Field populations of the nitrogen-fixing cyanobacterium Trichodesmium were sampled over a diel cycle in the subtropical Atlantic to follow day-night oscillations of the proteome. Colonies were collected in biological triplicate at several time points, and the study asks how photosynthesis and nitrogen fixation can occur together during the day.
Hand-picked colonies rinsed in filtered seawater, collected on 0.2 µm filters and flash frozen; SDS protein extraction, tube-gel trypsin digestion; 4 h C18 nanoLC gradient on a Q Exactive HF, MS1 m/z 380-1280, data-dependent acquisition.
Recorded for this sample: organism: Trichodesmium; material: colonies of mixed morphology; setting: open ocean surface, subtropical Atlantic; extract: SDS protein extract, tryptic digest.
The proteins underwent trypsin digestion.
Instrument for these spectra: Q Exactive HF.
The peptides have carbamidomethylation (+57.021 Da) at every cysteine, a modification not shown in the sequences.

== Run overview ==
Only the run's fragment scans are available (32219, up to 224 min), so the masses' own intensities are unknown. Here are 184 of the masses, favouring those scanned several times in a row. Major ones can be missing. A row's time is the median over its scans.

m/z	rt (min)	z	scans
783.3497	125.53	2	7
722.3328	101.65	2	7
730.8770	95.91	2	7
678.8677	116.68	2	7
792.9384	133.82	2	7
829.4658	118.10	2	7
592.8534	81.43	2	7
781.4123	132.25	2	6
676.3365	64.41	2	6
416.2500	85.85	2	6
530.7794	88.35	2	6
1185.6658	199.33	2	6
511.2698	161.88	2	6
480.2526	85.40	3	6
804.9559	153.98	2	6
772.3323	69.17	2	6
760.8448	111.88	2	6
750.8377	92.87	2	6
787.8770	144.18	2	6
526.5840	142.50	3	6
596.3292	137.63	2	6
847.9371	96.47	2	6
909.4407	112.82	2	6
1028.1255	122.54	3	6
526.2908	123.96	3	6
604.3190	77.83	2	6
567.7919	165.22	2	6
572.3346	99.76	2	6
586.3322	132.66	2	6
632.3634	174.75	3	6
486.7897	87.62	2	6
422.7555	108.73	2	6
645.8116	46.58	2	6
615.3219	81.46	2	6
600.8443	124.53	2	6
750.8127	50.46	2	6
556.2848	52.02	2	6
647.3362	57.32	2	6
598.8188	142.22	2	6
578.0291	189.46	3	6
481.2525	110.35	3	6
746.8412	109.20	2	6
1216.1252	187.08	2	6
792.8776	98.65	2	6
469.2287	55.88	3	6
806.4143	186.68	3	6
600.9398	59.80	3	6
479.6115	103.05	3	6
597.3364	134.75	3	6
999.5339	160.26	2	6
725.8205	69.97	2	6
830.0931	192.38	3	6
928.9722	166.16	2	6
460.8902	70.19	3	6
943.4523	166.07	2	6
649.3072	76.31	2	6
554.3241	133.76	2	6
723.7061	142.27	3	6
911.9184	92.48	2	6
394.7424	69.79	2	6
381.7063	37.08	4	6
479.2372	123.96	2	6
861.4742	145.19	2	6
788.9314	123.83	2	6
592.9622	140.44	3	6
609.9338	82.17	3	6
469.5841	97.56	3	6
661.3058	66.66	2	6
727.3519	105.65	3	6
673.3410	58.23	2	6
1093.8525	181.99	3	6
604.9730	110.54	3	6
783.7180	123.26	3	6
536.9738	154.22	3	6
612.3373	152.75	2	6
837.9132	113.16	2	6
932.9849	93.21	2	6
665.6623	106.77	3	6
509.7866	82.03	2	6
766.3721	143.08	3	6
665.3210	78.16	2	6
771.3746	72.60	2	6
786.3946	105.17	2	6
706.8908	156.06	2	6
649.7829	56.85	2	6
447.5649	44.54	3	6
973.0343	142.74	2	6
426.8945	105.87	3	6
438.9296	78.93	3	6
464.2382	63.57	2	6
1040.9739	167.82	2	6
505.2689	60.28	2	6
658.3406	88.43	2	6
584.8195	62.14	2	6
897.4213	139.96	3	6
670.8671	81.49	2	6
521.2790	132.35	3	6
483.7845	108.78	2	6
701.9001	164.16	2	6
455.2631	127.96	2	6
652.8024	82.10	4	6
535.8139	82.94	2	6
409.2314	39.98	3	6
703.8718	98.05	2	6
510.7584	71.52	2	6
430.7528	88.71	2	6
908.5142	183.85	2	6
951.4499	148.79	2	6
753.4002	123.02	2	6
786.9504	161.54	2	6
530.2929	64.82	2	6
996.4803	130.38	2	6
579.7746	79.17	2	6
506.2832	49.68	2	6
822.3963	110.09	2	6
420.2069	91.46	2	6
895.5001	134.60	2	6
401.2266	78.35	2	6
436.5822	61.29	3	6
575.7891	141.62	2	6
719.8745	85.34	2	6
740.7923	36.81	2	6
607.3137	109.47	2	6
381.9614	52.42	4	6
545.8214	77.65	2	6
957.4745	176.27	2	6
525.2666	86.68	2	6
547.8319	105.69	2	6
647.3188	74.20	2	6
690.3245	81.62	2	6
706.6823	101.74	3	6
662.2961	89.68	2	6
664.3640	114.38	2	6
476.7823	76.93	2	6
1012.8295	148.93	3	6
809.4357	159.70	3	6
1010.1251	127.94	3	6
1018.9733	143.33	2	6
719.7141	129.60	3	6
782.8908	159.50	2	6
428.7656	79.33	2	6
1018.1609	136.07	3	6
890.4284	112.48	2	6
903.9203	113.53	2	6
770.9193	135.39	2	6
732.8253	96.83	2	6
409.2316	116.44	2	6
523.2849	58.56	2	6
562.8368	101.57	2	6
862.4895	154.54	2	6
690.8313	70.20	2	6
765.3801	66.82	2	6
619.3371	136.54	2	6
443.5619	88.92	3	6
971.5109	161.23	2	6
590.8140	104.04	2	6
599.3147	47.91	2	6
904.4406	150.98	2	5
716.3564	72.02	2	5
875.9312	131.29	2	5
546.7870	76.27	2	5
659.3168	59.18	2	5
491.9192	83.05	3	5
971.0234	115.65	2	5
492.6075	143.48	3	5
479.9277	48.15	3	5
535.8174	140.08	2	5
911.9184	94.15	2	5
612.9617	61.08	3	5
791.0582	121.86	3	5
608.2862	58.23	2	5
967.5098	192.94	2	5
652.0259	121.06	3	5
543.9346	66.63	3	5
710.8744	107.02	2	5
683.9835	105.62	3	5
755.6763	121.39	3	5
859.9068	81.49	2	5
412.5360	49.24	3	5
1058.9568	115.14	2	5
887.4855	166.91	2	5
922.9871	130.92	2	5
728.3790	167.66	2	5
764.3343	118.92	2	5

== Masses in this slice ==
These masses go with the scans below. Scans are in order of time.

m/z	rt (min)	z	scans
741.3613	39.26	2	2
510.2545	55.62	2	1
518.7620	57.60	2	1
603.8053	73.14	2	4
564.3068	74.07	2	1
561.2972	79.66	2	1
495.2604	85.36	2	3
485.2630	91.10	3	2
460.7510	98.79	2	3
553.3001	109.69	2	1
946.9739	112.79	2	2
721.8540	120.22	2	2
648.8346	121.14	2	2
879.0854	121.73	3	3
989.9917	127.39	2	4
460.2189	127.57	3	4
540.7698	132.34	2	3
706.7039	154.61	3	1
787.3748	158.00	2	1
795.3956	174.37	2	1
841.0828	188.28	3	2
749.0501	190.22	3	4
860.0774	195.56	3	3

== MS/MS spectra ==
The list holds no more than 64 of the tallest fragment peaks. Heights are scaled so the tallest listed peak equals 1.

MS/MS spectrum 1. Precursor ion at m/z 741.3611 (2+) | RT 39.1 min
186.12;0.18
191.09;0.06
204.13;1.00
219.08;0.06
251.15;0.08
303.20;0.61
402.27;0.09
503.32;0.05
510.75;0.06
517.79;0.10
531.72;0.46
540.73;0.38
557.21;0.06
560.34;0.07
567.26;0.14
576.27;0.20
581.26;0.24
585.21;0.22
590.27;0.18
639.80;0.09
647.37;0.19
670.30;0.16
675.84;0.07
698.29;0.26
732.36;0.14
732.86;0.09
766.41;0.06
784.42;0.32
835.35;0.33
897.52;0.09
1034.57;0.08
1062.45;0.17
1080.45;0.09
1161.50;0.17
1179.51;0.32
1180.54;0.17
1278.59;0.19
Peptide call: MSGGDHLHSGTVVGK, probability 99%
Annotation: {"186.12": "y_2-H2O", "191.09": "a_2", "204.13": "y_2", "219.08": "b_2", "251.15": "internal HL", "303.20": "y_3", "402.27": "y_4", "503.32": "y_5", "517.79": "y_10 2+", "531.72": "b_11-H2O 2+", "540.73": "b_11 2+", "557.21": "a_6", "560.34": "y_6", "581.26": "b_12-H2O 2+", "585.21": "b_6", "590.27": "b_12 2+", "639.80": "b_13 2+", "647.37": "y_7", "670.30": "a_7", "675.84": "y_14 2+", "698.29": "b_7", "732.36": "precursor-H2O 2+", "732.86": "precursor-NH3 2+", "766.41": "y_8-H2O", "784.42": "y_8", "835.35": "b_8", "897.52": "y_9", "1034.57": "y_10", "1062.45": "b_11-H2O", "1080.45": "b_11", "1161.50": "b_12-H2O", "1179.51": "b_12", "1278.59": "b_13"}

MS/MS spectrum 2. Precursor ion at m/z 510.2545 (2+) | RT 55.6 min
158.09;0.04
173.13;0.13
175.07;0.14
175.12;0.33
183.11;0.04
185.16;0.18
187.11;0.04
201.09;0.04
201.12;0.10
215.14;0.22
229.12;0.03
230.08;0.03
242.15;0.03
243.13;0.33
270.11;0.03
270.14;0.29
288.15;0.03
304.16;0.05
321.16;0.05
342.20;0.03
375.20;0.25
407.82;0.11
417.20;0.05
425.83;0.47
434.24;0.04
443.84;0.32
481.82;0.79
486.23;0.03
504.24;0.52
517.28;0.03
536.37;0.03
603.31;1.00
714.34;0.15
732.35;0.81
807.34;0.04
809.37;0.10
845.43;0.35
Peptide call: unassigned

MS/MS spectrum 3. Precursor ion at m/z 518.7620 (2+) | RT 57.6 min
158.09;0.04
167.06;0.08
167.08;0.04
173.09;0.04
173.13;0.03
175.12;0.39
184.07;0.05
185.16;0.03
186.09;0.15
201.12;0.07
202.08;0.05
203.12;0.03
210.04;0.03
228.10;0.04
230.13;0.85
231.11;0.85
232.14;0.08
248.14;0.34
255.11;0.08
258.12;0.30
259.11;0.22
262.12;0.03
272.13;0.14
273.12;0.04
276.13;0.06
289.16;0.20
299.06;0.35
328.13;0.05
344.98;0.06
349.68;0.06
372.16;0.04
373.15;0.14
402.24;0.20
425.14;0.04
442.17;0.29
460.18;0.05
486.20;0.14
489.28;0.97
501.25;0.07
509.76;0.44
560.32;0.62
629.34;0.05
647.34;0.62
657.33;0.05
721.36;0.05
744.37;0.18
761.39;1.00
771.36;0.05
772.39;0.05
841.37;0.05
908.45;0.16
Peptide call: QFNSASLNR, probability 99%
Annotation: {"158.09": "y_1-NH3", "173.13": "internal SL-CO", "175.12": "y_1", "184.07": "internal NS-H2O", "201.12": "internal SL", "202.08": "internal NS", "248.14": "a_2", "255.11": "internal NSA-H2O", "258.12": "b_2-H2O", "259.11": "b_2-NH3", "262.12": "internal FN", "272.13": "y_2-NH3", "273.12": "internal NSA", "276.13": "b_2", "289.16": "y_2", "372.16": "b_3-H2O", "373.15": "b_3-NH3", "402.24": "y_3", "460.18": "b_4-NH3", "489.28": "y_4", "509.76": "precursor-H2O 2+", "560.32": "y_5", "629.34": "y_6-H2O", "647.34": "y_6", "744.37": "y_7-NH3", "761.39": "y_7", "908.45": "y_8"}

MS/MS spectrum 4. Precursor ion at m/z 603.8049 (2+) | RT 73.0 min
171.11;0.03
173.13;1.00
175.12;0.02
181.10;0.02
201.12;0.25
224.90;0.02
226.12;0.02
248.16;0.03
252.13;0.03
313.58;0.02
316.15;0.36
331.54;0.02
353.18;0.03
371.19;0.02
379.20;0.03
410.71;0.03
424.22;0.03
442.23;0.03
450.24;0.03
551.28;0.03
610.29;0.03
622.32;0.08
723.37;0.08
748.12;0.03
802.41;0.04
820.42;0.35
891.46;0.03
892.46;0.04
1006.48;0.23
Peptide call: SIDAPTATAMTK, probability 99%
Annotation: {"173.13": "a_2", "201.12": "b_2", "248.16": "y_2", "316.15": "b_3", "353.18": "y_7-H2O 2+", "371.19": "internal PTAT", "379.20": "y_3", "410.71": "y_8 2+", "442.23": "internal PTATA", "450.24": "y_4", "551.28": "y_5", "622.32": "y_6", "723.37": "y_7", "802.41": "y_8-H2O", "820.42": "y_8", "891.46": "y_9", "1006.48": "y_10"}

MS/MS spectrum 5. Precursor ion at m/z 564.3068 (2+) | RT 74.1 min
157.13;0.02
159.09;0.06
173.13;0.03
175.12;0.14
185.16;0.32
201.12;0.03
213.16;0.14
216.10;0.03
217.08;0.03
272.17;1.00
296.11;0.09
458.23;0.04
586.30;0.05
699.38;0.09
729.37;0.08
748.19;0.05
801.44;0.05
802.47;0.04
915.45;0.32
Peptide call: LVTDIQADPR, probability 99%
Annotation: {"173.13": "internal VT-CO", "175.12": "y_1", "185.16": "a_2", "201.12": "internal VT", "213.16": "b_2", "217.08": "internal TD", "272.17": "y_2", "586.30": "y_5", "699.38": "y_6", "915.45": "y_8"}

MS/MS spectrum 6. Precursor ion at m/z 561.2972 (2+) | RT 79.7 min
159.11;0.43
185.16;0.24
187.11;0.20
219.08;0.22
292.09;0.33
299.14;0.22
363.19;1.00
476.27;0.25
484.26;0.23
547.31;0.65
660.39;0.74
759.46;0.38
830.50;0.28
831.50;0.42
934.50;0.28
Peptide call: GSM[Oxidation]AVLAISEK, probability 99%
Annotation: {"219.08": "internal M[Oxidation]A", "292.09": "b_3", "363.19": "y_3", "476.27": "y_4", "547.31": "y_5", "660.39": "y_6", "759.46": "y_7", "830.50": "y_8"}

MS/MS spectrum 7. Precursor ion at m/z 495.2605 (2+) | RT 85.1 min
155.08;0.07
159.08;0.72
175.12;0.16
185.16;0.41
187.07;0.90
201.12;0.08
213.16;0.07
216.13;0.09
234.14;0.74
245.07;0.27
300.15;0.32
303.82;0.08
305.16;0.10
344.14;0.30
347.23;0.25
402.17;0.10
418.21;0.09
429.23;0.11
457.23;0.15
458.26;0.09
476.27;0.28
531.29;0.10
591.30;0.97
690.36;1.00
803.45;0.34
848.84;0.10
Peptide call: GELVDEISK, probability 99%
Annotation: {"159.08": "a_2", "185.16": "internal LV-CO", "187.07": "b_2", "201.12": "internal IS", "213.16": "internal LV", "216.13": "y_2-H2O", "234.14": "y_2", "245.07": "internal DE", "300.15": "b_3", "344.14": "internal VDE", "347.23": "y_3", "457.23": "internal ELVD", "458.26": "y_4-H2O", "476.27": "y_4", "591.30": "y_5", "690.36": "y_6", "803.45": "y_7"}

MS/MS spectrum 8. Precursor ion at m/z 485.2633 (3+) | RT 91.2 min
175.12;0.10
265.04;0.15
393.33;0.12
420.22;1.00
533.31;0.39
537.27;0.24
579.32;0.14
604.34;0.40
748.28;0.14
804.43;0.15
Peptide call: LSHQAIAEAIGSTR, probability 90%
Annotation: {"175.12": "y_1", "420.22": "y_4", "533.31": "y_5", "537.27": "b_5", "604.34": "y_6", "804.43": "y_8"}

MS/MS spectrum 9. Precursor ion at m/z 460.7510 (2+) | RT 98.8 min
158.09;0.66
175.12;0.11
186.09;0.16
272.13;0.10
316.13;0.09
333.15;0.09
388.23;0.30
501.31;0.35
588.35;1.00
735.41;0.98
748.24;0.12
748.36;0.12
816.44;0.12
Peptide call: NAFSLVNR, probability 99%
Annotation: {"158.09": "a_2", "175.12": "y_1", "186.09": "b_2", "272.13": "y_2-NH3", "316.13": "b_3-NH3", "333.15": "b_3", "388.23": "y_3", "501.31": "y_4", "588.35": "y_5", "735.41": "y_6"}

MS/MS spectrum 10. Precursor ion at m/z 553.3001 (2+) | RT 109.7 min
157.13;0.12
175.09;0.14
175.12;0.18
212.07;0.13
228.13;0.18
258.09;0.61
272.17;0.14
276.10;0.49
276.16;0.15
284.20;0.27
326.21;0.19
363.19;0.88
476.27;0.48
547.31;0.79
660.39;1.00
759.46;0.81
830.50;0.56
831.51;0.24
Against scan 6, the neutral mass is about 15.99 Da lighter. Recurring here: scan 6's y_3, y_4, y_5, y_6, y_7 and y_8. Shifted by that mass: scan 6's b_3 to 276.10.
Peptide call: GSMAVLAISEK, probability 99%
Annotation: {"258.09": "b_3-H2O", "276.10": "b_3", "276.16": "y_2", "284.20": "internal AVL", "363.19": "y_3", "476.27": "y_4", "547.31": "y_5", "660.39": "y_6", "759.46": "y_7", "830.50": "y_8"}

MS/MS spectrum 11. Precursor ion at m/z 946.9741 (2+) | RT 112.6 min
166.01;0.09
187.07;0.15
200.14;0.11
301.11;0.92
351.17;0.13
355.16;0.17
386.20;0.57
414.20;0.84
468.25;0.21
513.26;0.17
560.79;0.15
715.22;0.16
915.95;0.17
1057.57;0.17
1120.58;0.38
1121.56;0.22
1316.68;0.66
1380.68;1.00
Peptide call: GENIVPYPQGTSTVVGM[Oxidation]K, probability 90%
Annotation: {"187.07": "b_2", "301.11": "b_3", "351.17": "y_3", "386.20": "a_4", "414.20": "b_4", "513.26": "b_5", "1316.68": "y_13-CH4SO", "1380.68": "y_13"}

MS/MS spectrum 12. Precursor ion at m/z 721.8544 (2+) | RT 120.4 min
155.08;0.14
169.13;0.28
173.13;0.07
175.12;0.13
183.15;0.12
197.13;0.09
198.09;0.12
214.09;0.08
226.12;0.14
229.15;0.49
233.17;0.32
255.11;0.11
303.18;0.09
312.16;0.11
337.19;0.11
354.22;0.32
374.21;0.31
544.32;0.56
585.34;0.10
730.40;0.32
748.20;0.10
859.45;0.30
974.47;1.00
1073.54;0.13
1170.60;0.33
Peptide call: GGTGPVDEWGIAGAR, probability 99%
Annotation: {"155.08": "internal GP", "169.13": "internal PV-CO", "175.12": "y_1", "197.13": "internal PV", "198.09": "b_3-H2O", "255.11": "b_4-H2O", "303.18": "y_3", "312.16": "internal PVD", "374.21": "y_4", "544.32": "y_6", "730.40": "y_7", "859.45": "y_8", "974.47": "y_9", "1073.54": "y_10", "1170.60": "y_11"}

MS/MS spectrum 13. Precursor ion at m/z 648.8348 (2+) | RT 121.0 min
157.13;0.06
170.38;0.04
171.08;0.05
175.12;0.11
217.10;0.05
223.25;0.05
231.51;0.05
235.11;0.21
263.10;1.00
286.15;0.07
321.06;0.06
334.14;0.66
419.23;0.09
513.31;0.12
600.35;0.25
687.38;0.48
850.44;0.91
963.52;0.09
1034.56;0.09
Peptide call: FDAIYSSPLQR, probability 99%
Annotation: {"175.12": "y_1", "235.11": "a_2", "263.10": "b_2", "286.15": "y_2-NH3", "334.14": "b_3", "513.31": "y_4", "600.35": "y_5", "687.38": "y_6", "850.44": "y_7", "963.52": "y_8", "1034.56": "y_9"}

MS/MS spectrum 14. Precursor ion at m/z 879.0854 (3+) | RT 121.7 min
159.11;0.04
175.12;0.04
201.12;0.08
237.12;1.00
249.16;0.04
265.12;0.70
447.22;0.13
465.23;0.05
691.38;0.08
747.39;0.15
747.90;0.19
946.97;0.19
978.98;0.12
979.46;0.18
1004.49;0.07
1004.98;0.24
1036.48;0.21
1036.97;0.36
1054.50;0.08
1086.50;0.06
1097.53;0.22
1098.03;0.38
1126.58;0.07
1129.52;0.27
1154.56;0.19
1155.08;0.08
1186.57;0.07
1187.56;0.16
Peptide call: TYISVDGGM[Oxidation]SDNPRPITYQSVYR, probability 40%
Annotation: {"175.12": "y_1", "201.12": "internal IS", "237.12": "a_2", "265.12": "b_2", "447.22": "b_4-H2O", "465.23": "b_4", "747.39": "y_12 2+", "747.90": "y_12 2+ M+1", "946.97": "y_17-CH4SO 2+", "978.98": "y_17 2+", "1036.48": "y_18 2+", "1097.53": "y_20-CH4SO 2+", "1098.03": "y_20-CH4SO 2+ M+1", "1126.58": "y_9", "1129.52": "y_20 2+"}

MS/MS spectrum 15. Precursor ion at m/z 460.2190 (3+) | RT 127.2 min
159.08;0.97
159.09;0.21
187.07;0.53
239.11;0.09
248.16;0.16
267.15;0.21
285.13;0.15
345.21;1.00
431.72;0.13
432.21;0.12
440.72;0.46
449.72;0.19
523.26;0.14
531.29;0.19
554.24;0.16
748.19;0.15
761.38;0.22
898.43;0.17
Peptide call: unknown

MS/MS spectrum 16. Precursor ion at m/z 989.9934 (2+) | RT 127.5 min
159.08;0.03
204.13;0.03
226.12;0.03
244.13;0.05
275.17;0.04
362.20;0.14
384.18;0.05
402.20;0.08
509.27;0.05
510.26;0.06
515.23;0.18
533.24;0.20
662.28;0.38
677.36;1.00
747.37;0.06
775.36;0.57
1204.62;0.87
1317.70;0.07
Peptide call: TGDKMEIPETTVPAFSAGK, probability 99%
Annotation: {"159.08": "b_2", "204.13": "y_2", "244.13": "internal DK", "275.17": "y_3", "362.20": "y_4", "384.18": "b_4-H2O", "402.20": "b_4", "509.27": "y_5", "515.23": "b_5-H2O", "533.24": "b_5", "662.28": "b_6", "677.36": "y_7", "747.37": "a_7", "775.36": "b_7", "1204.62": "y_12", "1317.70": "y_13"}

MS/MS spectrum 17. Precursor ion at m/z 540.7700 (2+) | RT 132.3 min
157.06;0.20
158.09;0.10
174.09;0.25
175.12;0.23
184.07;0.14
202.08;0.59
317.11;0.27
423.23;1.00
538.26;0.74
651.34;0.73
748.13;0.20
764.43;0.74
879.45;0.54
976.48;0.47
Peptide call: NSDLLDFTR, probability 99%
Annotation: {"158.09": "y_1-NH3", "174.09": "a_2", "175.12": "y_1", "184.07": "b_2-H2O", "202.08": "b_2", "317.11": "b_3", "423.23": "y_3", "538.26": "y_4", "651.34": "y_5", "764.43": "y_6", "879.45": "y_7"}

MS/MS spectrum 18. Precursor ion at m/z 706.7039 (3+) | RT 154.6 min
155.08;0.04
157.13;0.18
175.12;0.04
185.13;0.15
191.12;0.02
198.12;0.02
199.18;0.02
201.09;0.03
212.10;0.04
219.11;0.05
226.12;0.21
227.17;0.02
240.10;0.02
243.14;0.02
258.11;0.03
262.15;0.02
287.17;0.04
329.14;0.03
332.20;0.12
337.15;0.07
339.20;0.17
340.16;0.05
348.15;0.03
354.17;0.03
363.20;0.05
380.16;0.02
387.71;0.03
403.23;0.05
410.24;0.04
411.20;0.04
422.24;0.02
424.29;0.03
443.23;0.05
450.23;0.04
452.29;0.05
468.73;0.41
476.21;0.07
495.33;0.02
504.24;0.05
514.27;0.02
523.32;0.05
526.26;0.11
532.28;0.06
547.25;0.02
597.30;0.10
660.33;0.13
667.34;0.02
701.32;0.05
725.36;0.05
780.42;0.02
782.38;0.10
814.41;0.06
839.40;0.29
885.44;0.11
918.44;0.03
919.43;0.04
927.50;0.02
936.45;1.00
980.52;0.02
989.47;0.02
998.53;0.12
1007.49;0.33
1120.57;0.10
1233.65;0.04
Peptide call: unassigned

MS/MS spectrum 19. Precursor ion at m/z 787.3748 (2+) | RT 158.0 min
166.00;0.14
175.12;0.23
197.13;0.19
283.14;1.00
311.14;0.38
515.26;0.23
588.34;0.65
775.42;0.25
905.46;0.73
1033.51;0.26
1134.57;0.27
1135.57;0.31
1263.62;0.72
Peptide call: FYETQMWQIATR, probability 99%
Annotation: {"175.12": "y_1", "283.14": "a_2", "311.14": "b_2", "588.34": "y_5", "905.46": "y_7", "1033.51": "y_8", "1134.57": "y_9", "1135.57": "y_9 M+1", "1263.62": "y_10"}

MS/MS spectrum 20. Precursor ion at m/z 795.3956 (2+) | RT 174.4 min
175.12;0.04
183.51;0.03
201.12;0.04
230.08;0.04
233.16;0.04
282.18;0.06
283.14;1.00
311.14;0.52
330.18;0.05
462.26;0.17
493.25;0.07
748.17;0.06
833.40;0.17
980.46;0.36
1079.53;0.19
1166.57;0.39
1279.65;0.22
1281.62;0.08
Peptide call: YFLSVFNQEDSIK, probability 99%
Annotation: {"201.12": "internal LS", "283.14": "a_2", "311.14": "b_2", "462.26": "y_4", "493.25": "b_4-H2O", "833.40": "y_7", "980.46": "y_8", "1079.53": "y_9", "1166.57": "y_10", "1279.65": "y_11"}

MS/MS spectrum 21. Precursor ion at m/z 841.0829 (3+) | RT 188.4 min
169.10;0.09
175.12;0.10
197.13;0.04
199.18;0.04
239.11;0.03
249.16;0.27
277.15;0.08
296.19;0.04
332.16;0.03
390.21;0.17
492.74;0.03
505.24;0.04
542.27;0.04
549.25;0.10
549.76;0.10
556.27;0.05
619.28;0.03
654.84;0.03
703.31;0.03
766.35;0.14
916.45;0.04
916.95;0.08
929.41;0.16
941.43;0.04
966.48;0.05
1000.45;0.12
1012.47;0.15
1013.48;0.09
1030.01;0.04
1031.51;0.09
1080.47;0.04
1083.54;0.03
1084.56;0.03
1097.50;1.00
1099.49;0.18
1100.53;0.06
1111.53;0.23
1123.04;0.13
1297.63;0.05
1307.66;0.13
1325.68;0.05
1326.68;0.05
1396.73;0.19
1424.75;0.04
Peptide call: no confident match

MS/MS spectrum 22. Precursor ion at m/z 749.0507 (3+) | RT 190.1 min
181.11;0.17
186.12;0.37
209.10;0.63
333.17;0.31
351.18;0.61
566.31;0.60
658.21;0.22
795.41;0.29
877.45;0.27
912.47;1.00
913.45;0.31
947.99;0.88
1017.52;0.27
Peptide call: NVHAAYTLEDFVQSLERPR, probability 55%
Annotation: {"181.11": "internal HA-CO", "186.12": "a_2", "209.10": "internal HA", "333.17": "b_3-H2O", "351.18": "b_3", "566.31": "y_9 2+", "795.41": "y_13 2+", "912.47": "y_15 2+", "947.99": "y_16 2+"}

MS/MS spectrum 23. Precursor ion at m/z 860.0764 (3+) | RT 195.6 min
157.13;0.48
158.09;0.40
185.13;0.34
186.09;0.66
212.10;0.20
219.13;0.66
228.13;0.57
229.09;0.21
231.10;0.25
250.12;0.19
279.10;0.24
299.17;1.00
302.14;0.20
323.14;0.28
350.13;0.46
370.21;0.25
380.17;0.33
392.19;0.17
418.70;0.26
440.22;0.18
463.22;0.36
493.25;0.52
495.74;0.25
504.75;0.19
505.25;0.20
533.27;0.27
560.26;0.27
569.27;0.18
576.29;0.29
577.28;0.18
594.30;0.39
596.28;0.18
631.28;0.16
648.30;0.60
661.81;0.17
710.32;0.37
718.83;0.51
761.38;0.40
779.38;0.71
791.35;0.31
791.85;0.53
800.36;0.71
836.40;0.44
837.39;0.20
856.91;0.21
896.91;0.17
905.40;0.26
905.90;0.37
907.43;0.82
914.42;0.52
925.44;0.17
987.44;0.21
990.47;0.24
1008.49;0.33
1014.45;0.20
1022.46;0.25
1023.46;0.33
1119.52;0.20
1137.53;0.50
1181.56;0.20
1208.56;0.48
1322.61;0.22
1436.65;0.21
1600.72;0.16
Peptide call: ANHGITGQGATEANNYIDYAINALS, probability 99%
Annotation: {"157.13": "internal AI-CO", "158.09": "a_2", "185.13": "internal AI", "186.09": "b_2", "219.13": "y_2", "228.13": "internal IN", "229.09": "internal NN", "231.10": "internal TE", "279.10": "internal DY", "299.17": "internal AIN", "302.14": "internal ATE", "323.14": "b_3", "350.13": "internal DYA", "380.17": "b_4", "418.70": "b_9 2+", "463.22": "internal IDYA", "493.25": "b_5", "495.74": "b_11-H2O 2+", "504.75": "b_11 2+", "505.25": "b_11 2+ M+1", "560.26": "b_12-H2O 2+", "569.27": "b_12 2+", "576.29": "b_6-H2O", "577.28": "b_6-NH3", "594.30": "b_6", "596.28": "b_13-NH3 2+", "661.81": "b_14 2+", "710.32": "b_15-NH3 2+", "718.83": "b_15 2+", "779.38": "b_8", "791.35": "b_16-H2O 2+", "791.85": "b_16-NH3 2+", "800.36": "b_16 2+", "836.40": "b_9", "856.91": "b_17 2+", "905.40": "b_18-H2O 2+", "905.90": "b_18-NH3 2+", "907.43": "b_10", "914.42": "b_18 2+", "987.44": "b_19-NH3 2+", "990.47": "b_11-H2O", "1008.49": "b_11", "1022.46": "b_20-H2O 2+", "1119.52": "b_12-H2O", "1137.53": "b_12", "1208.56": "b_13", "1322.61": "b_14", "1436.65": "b_15"}

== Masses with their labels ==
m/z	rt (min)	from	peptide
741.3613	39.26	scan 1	MSGGDHLHSGTVVGK
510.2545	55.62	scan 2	unknown
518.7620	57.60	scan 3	QFNSASLNR
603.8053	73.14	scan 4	SIDAPTATAMTK
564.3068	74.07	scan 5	LVTDIQADPR
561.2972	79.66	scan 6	GSM[Oxidation]AVLAISEK
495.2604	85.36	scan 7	GELVDEISK
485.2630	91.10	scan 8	LSHQAIAEAIGSTR
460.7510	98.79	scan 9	NAFSLVNR
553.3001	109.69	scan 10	GSMAVLAISEK
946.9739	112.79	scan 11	GENIVPYPQGTSTVVGM[Oxidation]K
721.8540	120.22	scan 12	GGTGPVDEWGIAGAR
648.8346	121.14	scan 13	FDAIYSSPLQR
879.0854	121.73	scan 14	TYISVDGGM[Oxidation]SDNPRPITYQSVYR (only a guess)
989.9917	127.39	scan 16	TGDKMEIPETTVPAFSAGK
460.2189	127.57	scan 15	unknown
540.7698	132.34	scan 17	NSDLLDFTR
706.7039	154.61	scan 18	unknown
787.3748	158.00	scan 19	FYETQMWQIATR
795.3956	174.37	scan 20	YFLSVFNQEDSIK
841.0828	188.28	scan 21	unknown
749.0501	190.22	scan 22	NVHAAYTLEDFVQSLERPR (uncertain)
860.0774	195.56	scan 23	ANHGITGQGATEANNYIDYAINALS